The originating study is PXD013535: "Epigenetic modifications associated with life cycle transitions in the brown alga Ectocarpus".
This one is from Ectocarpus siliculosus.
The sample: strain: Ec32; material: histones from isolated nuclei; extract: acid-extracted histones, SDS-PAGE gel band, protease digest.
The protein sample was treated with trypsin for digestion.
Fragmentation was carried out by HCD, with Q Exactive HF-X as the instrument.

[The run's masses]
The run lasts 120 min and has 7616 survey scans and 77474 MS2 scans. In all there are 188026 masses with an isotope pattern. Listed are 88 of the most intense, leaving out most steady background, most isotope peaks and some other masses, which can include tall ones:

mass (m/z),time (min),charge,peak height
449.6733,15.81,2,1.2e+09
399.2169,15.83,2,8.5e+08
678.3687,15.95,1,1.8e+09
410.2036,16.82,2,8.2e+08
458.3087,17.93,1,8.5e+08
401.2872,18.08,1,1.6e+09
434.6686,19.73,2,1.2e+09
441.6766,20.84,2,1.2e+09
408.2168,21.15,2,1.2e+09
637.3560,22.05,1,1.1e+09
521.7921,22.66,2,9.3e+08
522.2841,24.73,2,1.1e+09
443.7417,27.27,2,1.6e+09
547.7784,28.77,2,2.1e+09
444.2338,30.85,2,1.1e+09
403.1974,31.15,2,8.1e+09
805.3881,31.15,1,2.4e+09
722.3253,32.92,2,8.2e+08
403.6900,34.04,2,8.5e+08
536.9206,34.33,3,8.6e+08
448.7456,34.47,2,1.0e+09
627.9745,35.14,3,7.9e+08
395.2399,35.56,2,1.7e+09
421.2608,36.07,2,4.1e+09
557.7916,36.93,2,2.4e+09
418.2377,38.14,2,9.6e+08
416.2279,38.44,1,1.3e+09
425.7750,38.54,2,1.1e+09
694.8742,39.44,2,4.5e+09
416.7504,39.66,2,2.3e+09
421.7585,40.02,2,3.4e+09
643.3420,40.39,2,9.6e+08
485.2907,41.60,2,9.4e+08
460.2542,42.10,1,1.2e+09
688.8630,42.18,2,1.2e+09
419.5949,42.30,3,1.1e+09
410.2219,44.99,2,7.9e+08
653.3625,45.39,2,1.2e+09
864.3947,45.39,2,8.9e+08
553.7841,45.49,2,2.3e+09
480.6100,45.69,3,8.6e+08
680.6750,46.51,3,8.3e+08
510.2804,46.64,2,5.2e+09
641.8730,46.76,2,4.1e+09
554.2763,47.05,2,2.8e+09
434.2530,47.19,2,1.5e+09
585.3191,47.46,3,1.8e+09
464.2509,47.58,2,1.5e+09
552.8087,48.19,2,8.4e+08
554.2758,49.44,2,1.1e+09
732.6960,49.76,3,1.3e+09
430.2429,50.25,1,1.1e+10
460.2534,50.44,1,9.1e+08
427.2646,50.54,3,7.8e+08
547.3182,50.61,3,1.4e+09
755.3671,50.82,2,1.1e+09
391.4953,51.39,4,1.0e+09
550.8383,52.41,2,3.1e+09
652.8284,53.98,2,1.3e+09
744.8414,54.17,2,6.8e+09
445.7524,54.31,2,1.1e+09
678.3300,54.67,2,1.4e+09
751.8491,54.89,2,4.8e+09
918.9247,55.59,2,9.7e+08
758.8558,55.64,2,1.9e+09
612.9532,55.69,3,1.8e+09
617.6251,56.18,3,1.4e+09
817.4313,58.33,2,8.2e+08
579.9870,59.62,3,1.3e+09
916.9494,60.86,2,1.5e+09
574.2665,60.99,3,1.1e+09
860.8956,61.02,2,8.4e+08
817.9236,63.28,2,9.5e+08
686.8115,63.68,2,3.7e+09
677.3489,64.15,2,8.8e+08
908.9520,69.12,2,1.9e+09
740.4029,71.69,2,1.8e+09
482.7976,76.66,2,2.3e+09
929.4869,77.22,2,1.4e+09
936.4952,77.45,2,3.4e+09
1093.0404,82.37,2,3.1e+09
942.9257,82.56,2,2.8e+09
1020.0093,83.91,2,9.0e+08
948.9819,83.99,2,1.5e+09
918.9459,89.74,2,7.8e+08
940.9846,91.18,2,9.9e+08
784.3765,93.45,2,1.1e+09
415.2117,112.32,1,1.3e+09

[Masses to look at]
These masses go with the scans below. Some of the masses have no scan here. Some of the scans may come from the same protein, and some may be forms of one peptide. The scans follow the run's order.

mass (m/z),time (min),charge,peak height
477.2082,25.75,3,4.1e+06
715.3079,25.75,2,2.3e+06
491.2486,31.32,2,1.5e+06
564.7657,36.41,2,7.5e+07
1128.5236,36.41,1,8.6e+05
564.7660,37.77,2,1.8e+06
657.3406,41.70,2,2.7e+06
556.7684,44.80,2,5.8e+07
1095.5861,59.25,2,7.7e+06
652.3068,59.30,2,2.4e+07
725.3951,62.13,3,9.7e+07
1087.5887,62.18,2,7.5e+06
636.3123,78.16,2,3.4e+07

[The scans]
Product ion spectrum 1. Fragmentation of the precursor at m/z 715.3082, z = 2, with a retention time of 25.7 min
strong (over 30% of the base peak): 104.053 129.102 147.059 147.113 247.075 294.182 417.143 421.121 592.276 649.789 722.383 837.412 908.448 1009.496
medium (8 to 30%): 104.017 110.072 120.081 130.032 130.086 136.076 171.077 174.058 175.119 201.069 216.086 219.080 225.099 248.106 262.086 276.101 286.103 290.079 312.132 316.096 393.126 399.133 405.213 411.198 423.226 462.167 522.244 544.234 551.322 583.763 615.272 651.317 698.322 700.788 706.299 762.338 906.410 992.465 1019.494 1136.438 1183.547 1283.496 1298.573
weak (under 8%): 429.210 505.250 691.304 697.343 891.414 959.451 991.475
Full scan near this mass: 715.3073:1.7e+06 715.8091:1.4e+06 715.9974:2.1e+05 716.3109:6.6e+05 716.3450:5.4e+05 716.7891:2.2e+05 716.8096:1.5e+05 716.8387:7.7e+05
Best candidate: MDC[Propionamide]TADGNKEFK
Assignment confidence: 0.90
Source protein: protein disulfide-isomerase (Pdi5, D8LG24)
Peaks accounted for:
| m/z | ion |
|---|---|
| 104.053 | M immonium |
| 120.081 | F immonium |
| 129.102 | y1-H2O |
| 130.086 | y1-NH3 |
| 147.113 | y1 |
| 219.080 | a2 |
| 247.075 | b2 |
| 248.106 | internal-C[Propionamide]T-CO |
| 262.086 | internal-DC[Propionamide]-CO |
| 276.101 | internal-C[Propionamide]T |
| 290.079 | internal-DC[Propionamide] |
| 294.182 | y2 |
| 393.126 | a3 |
| 405.213 | y3-H2O |
| 421.121 | b3 |
| 423.226 | y3 |
| 429.210 | internal-GNKE |
| 462.167 | internal-DC[Propionamide]TA |
| 505.250 | y9^2 |
| 551.322 | y4 |
| 583.763 | y10-NH3^2 |
| 592.276 | y10^2 |
| 649.789 | y11^2 |
| 706.299 | prec-H2O^2 |
| 722.383 | y6 |
| 837.412 | y7 |
| 891.414 | y8-NH3 |
| 908.448 | y8 |
| 992.465 | y9-NH3 |
| 1009.496 | y9 |
| 1136.438 | b10 |
| 1183.547 | y10 |
| 1283.496 | b11 |
| 1298.573 | y11 |

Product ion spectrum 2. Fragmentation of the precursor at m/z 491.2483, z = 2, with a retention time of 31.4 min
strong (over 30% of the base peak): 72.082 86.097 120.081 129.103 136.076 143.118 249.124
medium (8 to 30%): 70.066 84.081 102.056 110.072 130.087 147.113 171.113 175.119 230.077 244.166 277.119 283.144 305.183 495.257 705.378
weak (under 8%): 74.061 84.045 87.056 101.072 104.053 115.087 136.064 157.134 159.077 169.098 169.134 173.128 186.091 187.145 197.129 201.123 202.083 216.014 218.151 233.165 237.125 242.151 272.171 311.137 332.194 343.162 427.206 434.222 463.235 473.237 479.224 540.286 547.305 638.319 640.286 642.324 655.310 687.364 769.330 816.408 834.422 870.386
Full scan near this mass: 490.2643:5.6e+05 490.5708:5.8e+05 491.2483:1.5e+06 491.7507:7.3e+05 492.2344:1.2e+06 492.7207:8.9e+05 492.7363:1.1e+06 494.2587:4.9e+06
Best candidate: FEGTLESAK
Assignment confidence: 0.99
Source protein: protein disulfide-isomerase (Pdi5, D8LG24)
Peaks accounted for:
| m/z | ion |
|---|---|
| 74.061 | T immonium |
| 84.045 | E-H2O immonium |
| 84.081 | K-NH3 immonium |
| 86.097 | L/I immonium |
| 102.056 | E immonium |
| 120.081 | F immonium |
| 129.103 | y1-H2O |
| 130.087 | y1-NH3 |
| 147.113 | y1 |
| 201.123 | y2-NH3 |
| 218.151 | y2 |
| 249.124 | a2 |
| 277.119 | b2 |
| 305.183 | y3 |
| 434.222 | y4 |
| 547.305 | y5 |
| 687.364 | y7-H2O |
| 705.378 | y7 |
| 816.408 | y8-H2O |
| 834.422 | y8 |

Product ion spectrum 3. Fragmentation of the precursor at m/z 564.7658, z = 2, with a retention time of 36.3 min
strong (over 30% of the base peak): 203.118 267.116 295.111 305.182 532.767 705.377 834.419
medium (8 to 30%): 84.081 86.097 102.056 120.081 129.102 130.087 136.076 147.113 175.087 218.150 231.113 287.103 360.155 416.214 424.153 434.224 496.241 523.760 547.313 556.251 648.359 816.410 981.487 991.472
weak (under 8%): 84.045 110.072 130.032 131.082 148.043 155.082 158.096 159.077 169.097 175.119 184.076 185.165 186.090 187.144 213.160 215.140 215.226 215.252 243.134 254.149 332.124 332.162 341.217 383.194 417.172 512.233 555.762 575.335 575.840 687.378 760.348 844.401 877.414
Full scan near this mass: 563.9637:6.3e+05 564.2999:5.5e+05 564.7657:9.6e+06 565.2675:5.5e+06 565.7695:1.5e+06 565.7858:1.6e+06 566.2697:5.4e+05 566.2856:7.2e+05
Compared with scan 2, this peptide measures about 147.04 Da heavier. Shared peaks include that scan's y1, y2, y3, y4, y5, y7 and y8. Shifted by that mass: scan 2's b2 to 424.153 (b3 here).
Best candidate: M[Oxidation]FEGTLESAK
Assignment confidence: 0.99
Source protein: protein disulfide-isomerase (Pdi5, D8LG24)
Peaks accounted for:
| m/z | ion |
|---|---|
| 84.045 | E-H2O immonium |
| 84.081 | K-NH3 immonium |
| 86.097 | L/I immonium |
| 102.056 | E immonium |
| 120.081 | F immonium |
| 129.102 | y1-H2O |
| 130.087 | y1-NH3 |
| 131.082 | internal-GT-CO |
| 147.113 | y1 |
| 159.077 | internal-GT |
| 187.144 | internal-TL-CO |
| 215.140 | internal-TL |
| 218.150 | y2 |
| 231.113 | b2-CH4SO |
| 243.134 | internal-LE |
| 267.116 | a2 |
| 295.111 | b2 |
| 305.182 | y3 |
| 360.155 | b3-CH4SO |
| 416.214 | y4-H2O |
| 424.153 | b3 |
| 434.224 | y4 |
| 532.767 | prec-CH4SO^2 |
| 547.313 | y5 |
| 555.762 | prec-H2O^2 |
| 556.251 | prec-NH3^2 |
| 648.359 | y6 |
| 705.377 | y7 |
| 760.348 | b7-CH4SO |
| 816.410 | y8-H2O |
| 834.419 | y8 |
| 981.487 | y9 |

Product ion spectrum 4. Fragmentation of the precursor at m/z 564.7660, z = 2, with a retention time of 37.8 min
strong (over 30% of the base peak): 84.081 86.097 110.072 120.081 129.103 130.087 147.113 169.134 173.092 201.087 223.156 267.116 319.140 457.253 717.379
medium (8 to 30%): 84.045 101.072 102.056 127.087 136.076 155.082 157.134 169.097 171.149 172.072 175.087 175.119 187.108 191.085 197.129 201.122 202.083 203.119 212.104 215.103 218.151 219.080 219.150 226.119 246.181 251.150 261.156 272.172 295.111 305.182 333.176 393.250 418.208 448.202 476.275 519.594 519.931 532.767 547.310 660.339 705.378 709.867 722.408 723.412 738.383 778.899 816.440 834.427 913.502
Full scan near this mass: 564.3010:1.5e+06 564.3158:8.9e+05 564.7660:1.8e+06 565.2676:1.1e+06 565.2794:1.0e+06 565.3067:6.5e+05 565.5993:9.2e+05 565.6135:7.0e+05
The same precursor as scan 3. Recurring here: that scan's b2, y1, y2, y3, y5, y7 and y8.
Best candidate: M[Oxidation]FEGTLESAK
Assignment confidence: 0.99
Source protein: protein disulfide-isomerase (Pdi5, D8LG24)
Peaks accounted for:
| m/z | ion |
|---|---|
| 84.045 | E-H2O immonium |
| 84.081 | K-NH3 immonium |
| 86.097 | L/I immonium |
| 102.056 | E immonium |
| 120.081 | F immonium |
| 129.103 | y1-H2O |
| 130.087 | y1-NH3 |
| 147.113 | y1 |
| 201.122 | y2-NH3 |
| 218.151 | y2 |
| 267.116 | a2 |
| 295.111 | b2 |
| 305.182 | y3 |
| 532.767 | prec-CH4SO^2 |
| 547.310 | y5 |
| 705.378 | y7 |
| 834.427 | y8 |

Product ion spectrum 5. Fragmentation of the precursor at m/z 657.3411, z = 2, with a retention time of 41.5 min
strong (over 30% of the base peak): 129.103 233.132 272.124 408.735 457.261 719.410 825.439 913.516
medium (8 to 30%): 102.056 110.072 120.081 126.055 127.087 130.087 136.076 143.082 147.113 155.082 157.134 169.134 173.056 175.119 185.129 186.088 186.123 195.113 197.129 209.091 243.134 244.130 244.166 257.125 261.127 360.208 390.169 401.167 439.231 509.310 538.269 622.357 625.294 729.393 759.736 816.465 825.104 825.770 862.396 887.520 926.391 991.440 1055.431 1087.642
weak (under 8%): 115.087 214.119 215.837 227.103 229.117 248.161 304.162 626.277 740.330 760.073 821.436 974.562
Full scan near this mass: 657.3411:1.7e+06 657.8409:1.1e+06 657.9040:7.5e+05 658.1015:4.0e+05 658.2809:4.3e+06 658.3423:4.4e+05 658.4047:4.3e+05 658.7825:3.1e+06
Best candidate: DGVEPPPP[Oxidation]PPAPK
Assignment confidence: 0.70
Source protein: protein disulfide-isomerase (Pdi5, D8LG24), if the peptide is right
Peaks accounted for:
| m/z | ion |
|---|---|
| 102.056 | E immonium |
| 129.103 | y1-H2O |
| 130.087 | y1-NH3 |
| 147.113 | y1 |
| 173.056 | b2 |
| 195.113 | internal-PP |
| 209.091 | internal-EP-H2O |
| 227.103 | internal-EP |
| 229.117 | internal-VE |
| 244.130 | a3 |
| 244.166 | y2 |
| 272.124 | b3 |
| 360.208 | y7^2 |
| 401.167 | b4 |
| 408.735 | y8^2 |
| 457.261 | y9^2 |
| 509.310 | y5 |
| 622.357 | y6 |
| 719.410 | y7 |
| 816.465 | y8 |
| 913.516 | y9 |

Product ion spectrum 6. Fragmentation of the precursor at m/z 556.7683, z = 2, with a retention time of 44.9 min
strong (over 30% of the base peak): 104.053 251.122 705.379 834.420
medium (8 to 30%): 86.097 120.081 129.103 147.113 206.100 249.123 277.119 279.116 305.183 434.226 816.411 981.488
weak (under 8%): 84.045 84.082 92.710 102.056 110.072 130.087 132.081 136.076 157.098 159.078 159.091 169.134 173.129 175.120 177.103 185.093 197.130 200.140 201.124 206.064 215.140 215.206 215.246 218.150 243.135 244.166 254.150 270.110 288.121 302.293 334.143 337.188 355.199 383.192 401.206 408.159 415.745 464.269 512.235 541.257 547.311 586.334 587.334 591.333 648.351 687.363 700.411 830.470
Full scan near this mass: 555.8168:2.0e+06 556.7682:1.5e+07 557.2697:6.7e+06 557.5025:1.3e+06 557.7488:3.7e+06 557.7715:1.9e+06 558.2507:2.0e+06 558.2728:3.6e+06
Against scan 3, the neutral mass is about 16.00 Da lighter. Shared peaks include that scan's y2, y3, y4, y5, y6, y7, y8 and y9. Moved by the same mass: that scan's b2 to 279.116, b3 to 408.159.
Best candidate: MFEGTLESAK
Assignment confidence: 0.99
Source protein: protein disulfide-isomerase (Pdi5, D8LG24)
Peaks accounted for:
| m/z | ion |
|---|---|
| 84.045 | E-H2O immonium |
| 84.082 | K-NH3 immonium |
| 86.097 | L/I immonium |
| 102.056 | E immonium |
| 104.053 | M immonium |
| 120.081 | F immonium |
| 129.103 | y1-H2O |
| 130.087 | y1-NH3 |
| 147.113 | y1 |
| 159.078 | internal-GT |
| 197.130 | internal-TL-H2O |
| 200.140 | y2-H2O |
| 201.124 | y2-NH3 |
| 215.140 | internal-TL |
| 218.150 | y2 |
| 243.135 | internal-LE |
| 249.123 | internal-FE-CO |
| 251.122 | a2 |
| 270.110 | internal-EGT-H2O |
| 277.119 | internal-FE |
| 279.116 | b2 |
| 288.121 | internal-EGT |
| 305.183 | y3 |
| 401.206 | internal-EGTL |
| 408.159 | b3 |
| 434.226 | y4 |
| 547.311 | y5 |
| 648.351 | y6 |
| 687.363 | y7-H2O |
| 705.379 | y7 |
| 816.411 | y8-H2O |
| 834.420 | y8 |
| 981.488 | y9 |

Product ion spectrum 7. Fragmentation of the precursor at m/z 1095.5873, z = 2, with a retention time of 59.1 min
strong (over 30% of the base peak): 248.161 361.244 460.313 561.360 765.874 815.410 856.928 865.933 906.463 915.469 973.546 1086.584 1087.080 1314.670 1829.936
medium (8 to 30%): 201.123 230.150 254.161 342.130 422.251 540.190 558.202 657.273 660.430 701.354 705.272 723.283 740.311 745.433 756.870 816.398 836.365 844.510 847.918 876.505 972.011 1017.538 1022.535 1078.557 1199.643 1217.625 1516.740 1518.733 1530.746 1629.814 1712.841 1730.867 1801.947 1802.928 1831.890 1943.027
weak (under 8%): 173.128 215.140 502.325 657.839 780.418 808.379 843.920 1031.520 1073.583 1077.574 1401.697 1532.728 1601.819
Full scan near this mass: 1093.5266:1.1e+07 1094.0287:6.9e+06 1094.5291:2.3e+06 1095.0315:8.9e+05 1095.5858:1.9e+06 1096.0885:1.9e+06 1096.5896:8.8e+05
Best candidate: RPPAPP[Oxidation]LVEPEDSEVTVLTK
Assignment confidence: 0.40
Not ruled out: RPPAP[Oxidation]PLVEPEDSEVTVLTK (0.35)
Source protein: protein disulfide-isomerase (Pdi5, D8LG24), if the peptide is right
Fragments explained for the first candidate:
| m/z | ion |
|---|---|
| 173.128 | internal-VT-CO |
| 201.123 | internal-VT |
| 215.140 | internal-LT |
| 230.150 | y2-H2O |
| 248.161 | y2 |
| 254.161 | b2 |
| 342.130 | internal-PED |
| 361.244 | y3 |
| 422.251 | b4 |
| 460.313 | y4 |
| 558.202 | internal-PEDSE |
| 561.360 | y5 |
| 657.273 | internal-PEDSEV |
| 657.839 | b12^2 |
| 660.430 | y6 |
| 701.354 | b13^2 |
| 745.433 | b7 |
| 756.870 | b14-H2O^2 |
| 765.874 | b14^2 |
| 815.410 | b15^2 |
| 844.510 | b8 |
| 856.928 | b16-H2O^2 |
| 865.933 | b16^2 |
| 876.505 | y8 |
| 906.463 | b17-H2O^2 |
| 915.469 | b17^2 |
| 972.011 | b18^2 |
| 973.546 | b9 |
| 1017.538 | y19^2 |
| 1022.535 | b19^2 |
| 1086.584 | prec-H2O^2 |
| 1087.080 | prec-NH3^2 |
| 1199.643 | b11 |
| 1217.625 | y11 |
| 1314.670 | b12 |
| 1401.697 | b13 |
| 1530.746 | b14 |
| 1601.819 | a15 |
| 1629.814 | b15 |
| 1712.841 | b16-H2O |
| 1730.867 | b16 |
| 1829.936 | b17 |
| 1943.027 | b18 |

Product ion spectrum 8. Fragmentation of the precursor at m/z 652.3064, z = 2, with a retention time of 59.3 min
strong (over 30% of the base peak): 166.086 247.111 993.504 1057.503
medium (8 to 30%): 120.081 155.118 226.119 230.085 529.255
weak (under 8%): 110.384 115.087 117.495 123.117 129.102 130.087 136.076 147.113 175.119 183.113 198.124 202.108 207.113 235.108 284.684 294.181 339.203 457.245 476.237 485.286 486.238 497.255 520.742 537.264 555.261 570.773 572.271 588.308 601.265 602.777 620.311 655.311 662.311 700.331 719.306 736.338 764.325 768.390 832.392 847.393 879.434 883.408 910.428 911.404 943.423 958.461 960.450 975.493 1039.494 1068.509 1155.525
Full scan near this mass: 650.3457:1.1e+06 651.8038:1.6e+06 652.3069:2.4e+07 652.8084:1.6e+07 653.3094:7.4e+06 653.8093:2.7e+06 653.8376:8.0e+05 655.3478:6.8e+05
Best candidate: VM[Oxidation]PQLM[Oxidation]DYFK
Assignment confidence: 0.99
Source protein: protein disulfide-isomerase (Pdi5, D8LG24)
Peaks accounted for:
| m/z | ion |
|---|---|
| 120.081 | F immonium |
| 129.102 | y1-H2O |
| 130.087 | y1-NH3 |
| 136.076 | Y immonium |
| 147.113 | y1 |
| 183.113 | b2-CH4SO |
| 247.111 | b2 |
| 294.181 | y2 |
| 339.203 | internal-PQL |
| 457.245 | y3 |
| 486.238 | internal-M[Oxidation]PQL |
| 497.255 | y8-CH4SO^2 |
| 520.742 | y8-NH3^2 |
| 529.255 | y8^2 |
| 570.773 | y9-CH4SO^2 |
| 572.271 | y4 |
| 601.265 | internal-PQLM[Oxidation]D |
| 602.777 | y9^2 |
| 620.311 | prec-CH4SO^2 |
| 655.311 | y5-CH4SO |
| 719.306 | y5 |
| 764.325 | internal-PQLM[Oxidation]DY |
| 768.390 | y6-CH4SO |
| 832.392 | y6 |
| 943.423 | y7-NH3 |
| 960.450 | y7 |
| 993.504 | y8-CH4SO |
| 1039.494 | y8-H2O |
| 1057.503 | y8 |

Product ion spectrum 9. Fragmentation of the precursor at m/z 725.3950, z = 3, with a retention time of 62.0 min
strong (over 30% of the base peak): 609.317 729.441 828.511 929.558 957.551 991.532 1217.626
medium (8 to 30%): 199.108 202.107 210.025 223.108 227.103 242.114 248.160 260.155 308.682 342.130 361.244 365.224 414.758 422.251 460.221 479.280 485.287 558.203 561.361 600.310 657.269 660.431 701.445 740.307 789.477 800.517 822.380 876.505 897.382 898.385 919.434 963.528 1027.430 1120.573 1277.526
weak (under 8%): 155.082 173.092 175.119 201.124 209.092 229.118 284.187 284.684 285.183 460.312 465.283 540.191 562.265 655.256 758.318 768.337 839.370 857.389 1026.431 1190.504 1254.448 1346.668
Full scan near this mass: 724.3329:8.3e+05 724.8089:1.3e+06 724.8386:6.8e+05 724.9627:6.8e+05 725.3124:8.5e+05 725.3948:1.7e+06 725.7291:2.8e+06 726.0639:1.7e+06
Best candidate: RPPAPPLVEPEDSEVTVLTK
Assignment confidence: 0.99
Source protein: protein disulfide-isomerase (Pdi5, D8LG24)
Peaks accounted for:
| m/z | ion |
|---|---|
| 199.108 | internal-EP-CO |
| 201.124 | internal-VT |
| 209.092 | internal-EP-H2O |
| 227.103 | internal-EP |
| 229.118 | internal-VE |
| 248.160 | y2 |
| 260.155 | b5^2 |
| 308.682 | b6^2 |
| 342.130 | internal-PED |
| 361.244 | y3 |
| 365.224 | b7^2 |
| 414.758 | b8^2 |
| 422.251 | b4 |
| 460.312 | y4 |
| 479.280 | b9^2 |
| 558.203 | internal-PEDSE |
| 561.361 | y5 |
| 600.310 | y11-H2O^2 |
| 609.317 | y11^2 |
| 657.269 | internal-PEDSEV |
| 660.431 | y6 |
| 701.445 | a7 |
| 729.441 | b7 |
| 789.477 | y7 |
| 800.517 | a8 |
| 828.511 | b8 |
| 876.505 | y8 |
| 929.558 | a9 |
| 957.551 | b9 |
| 991.532 | y9 |
| 1120.573 | y10 |
| 1217.626 | y11 |
| 1346.668 | y12 |

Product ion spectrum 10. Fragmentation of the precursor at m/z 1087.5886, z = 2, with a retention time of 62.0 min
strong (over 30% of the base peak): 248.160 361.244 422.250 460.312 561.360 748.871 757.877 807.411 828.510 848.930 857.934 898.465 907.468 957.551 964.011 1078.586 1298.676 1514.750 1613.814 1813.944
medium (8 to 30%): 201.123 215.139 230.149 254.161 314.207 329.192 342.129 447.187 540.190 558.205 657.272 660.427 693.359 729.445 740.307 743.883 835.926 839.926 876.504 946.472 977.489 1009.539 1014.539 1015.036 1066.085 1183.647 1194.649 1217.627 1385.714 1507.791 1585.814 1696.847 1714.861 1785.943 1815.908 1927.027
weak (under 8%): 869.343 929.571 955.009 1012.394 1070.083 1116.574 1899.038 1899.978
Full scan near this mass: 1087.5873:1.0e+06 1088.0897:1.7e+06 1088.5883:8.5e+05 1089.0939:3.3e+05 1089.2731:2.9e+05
The same neutral mass as scan 9, in a different charge state and at about the same time. The peaks in common include scan 9's b9, y2, y3, y4, y5, y6, y8 and y11.
Best candidate: RPPAPPLVEPEDSEVTVLTK
Assignment confidence: 0.99
Source protein: protein disulfide-isomerase (Pdi5, D8LG24)
Peaks accounted for:
| m/z | ion |
|---|---|
| 201.123 | internal-VT |
| 215.139 | internal-LT |
| 230.149 | y2-H2O |
| 248.160 | y2 |
| 254.161 | b2 |
| 314.207 | internal-TVL |
| 342.129 | internal-PED |
| 361.244 | y3 |
| 422.250 | b4 |
| 460.312 | y4 |
| 558.205 | internal-PEDSE |
| 561.360 | y5 |
| 657.272 | internal-PEDSEV |
| 660.427 | y6 |
| 693.359 | b13^2 |
| 729.445 | b7 |
| 748.871 | b14-H2O^2 |
| 757.877 | b14^2 |
| 807.411 | b15^2 |
| 828.510 | b8 |
| 848.930 | b16-H2O^2 |
| 857.934 | b16^2 |
| 876.504 | y8 |
| 898.465 | b17-H2O^2 |
| 907.468 | b17^2 |
| 955.009 | b18-H2O^2 |
| 957.551 | b9 |
| 964.011 | b18^2 |
| 1009.539 | y19^2 |
| 1014.539 | b19^2 |
| 1015.036 | b19^2 M+1 |
| 1078.586 | prec-H2O^2 |
| 1183.647 | b11 |
| 1217.627 | y11 |
| 1298.676 | b12 |
| 1385.714 | b13 |
| 1514.750 | b14 |
| 1585.814 | a15 |
| 1613.814 | b15 |
| 1696.847 | b16-H2O |
| 1714.861 | b16 |
| 1785.943 | a17 |
| 1813.944 | b17 |
| 1927.027 | b18 |

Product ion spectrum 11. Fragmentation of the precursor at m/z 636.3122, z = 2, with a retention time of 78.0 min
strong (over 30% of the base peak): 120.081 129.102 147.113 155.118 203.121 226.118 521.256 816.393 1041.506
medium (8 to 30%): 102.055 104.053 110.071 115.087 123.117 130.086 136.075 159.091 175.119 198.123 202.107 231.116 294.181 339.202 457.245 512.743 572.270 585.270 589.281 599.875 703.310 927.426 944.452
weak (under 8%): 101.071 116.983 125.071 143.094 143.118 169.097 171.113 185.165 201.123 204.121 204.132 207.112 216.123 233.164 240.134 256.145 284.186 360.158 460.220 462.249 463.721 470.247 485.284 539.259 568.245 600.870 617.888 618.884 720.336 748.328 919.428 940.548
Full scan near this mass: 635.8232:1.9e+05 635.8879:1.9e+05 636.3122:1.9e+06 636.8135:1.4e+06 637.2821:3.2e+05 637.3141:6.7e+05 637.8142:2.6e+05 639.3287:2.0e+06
Compared with scan 8, the neutral mass is about 31.99 Da lighter. The peaks in common include that scan's y1, y2, y3 and y4.
Best candidate: VMPQLMDYFK
Assignment confidence: 0.99
Source protein: protein disulfide-isomerase (Pdi5, D8LG24)
Peaks accounted for:
| m/z | ion |
|---|---|
| 101.071 | Q immonium |
| 104.053 | M immonium |
| 120.081 | F immonium |
| 129.102 | y1-H2O |
| 130.086 | y1-NH3 |
| 136.075 | Y immonium |
| 147.113 | y1 |
| 198.123 | internal-PQ-CO |
| 203.121 | a2 |
| 226.118 | internal-PQ |
| 231.116 | b2 |
| 294.181 | y2 |
| 339.202 | internal-PQL |
| 360.158 | internal-LMD |
| 457.245 | y3 |
| 463.721 | y7-H2O^2 |
| 512.743 | y8-NH3^2 |
| 521.256 | y8^2 |
| 572.270 | y4 |
| 585.270 | internal-PQLMD |
| 703.310 | y5 |
| 748.328 | internal-PQLMDY |
| 816.393 | y6 |
| 927.426 | y7-NH3 |
| 944.452 | y7 |
| 1041.506 | y8 |

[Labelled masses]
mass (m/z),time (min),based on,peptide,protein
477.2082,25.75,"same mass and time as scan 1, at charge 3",MDC[Propionamide]TADGNKEFK,Pdi5
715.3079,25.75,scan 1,MDC[Propionamide]TADGNKEFK,Pdi5
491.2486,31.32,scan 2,FEGTLESAK,Pdi5
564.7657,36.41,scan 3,M[Oxidation]FEGTLESAK,Pdi5
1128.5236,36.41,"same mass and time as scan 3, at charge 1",M[Oxidation]FEGTLESAK,Pdi5
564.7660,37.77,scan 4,M[Oxidation]FEGTLESAK,Pdi5
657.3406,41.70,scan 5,DGVEPPPP[Oxidation]PPAPK (uncertain),"Pdi5, if the peptide is right"
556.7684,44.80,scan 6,MFEGTLESAK,Pdi5
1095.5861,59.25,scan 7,RPPAPP[Oxidation]LVEPEDSEVTVLTK (only a guess),"Pdi5, if the peptide is right"
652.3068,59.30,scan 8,VM[Oxidation]PQLM[Oxidation]DYFK,Pdi5
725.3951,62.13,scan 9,RPPAPPLVEPEDSEVTVLTK,Pdi5
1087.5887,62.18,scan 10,RPPAPPLVEPEDSEVTVLTK,Pdi5
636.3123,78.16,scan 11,VMPQLMDYFK,Pdi5

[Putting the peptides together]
- Scans 1, 2, 3, 4, 6, 8, 9, 10 and 11: 5 peptides of protein disulfide-isomerase (Pdi5, D8LG24). These scans cover residues 92-103, 116-125, 132-141 and 158-177 of its 294 residues. Scans 5 and 7 may belong here too.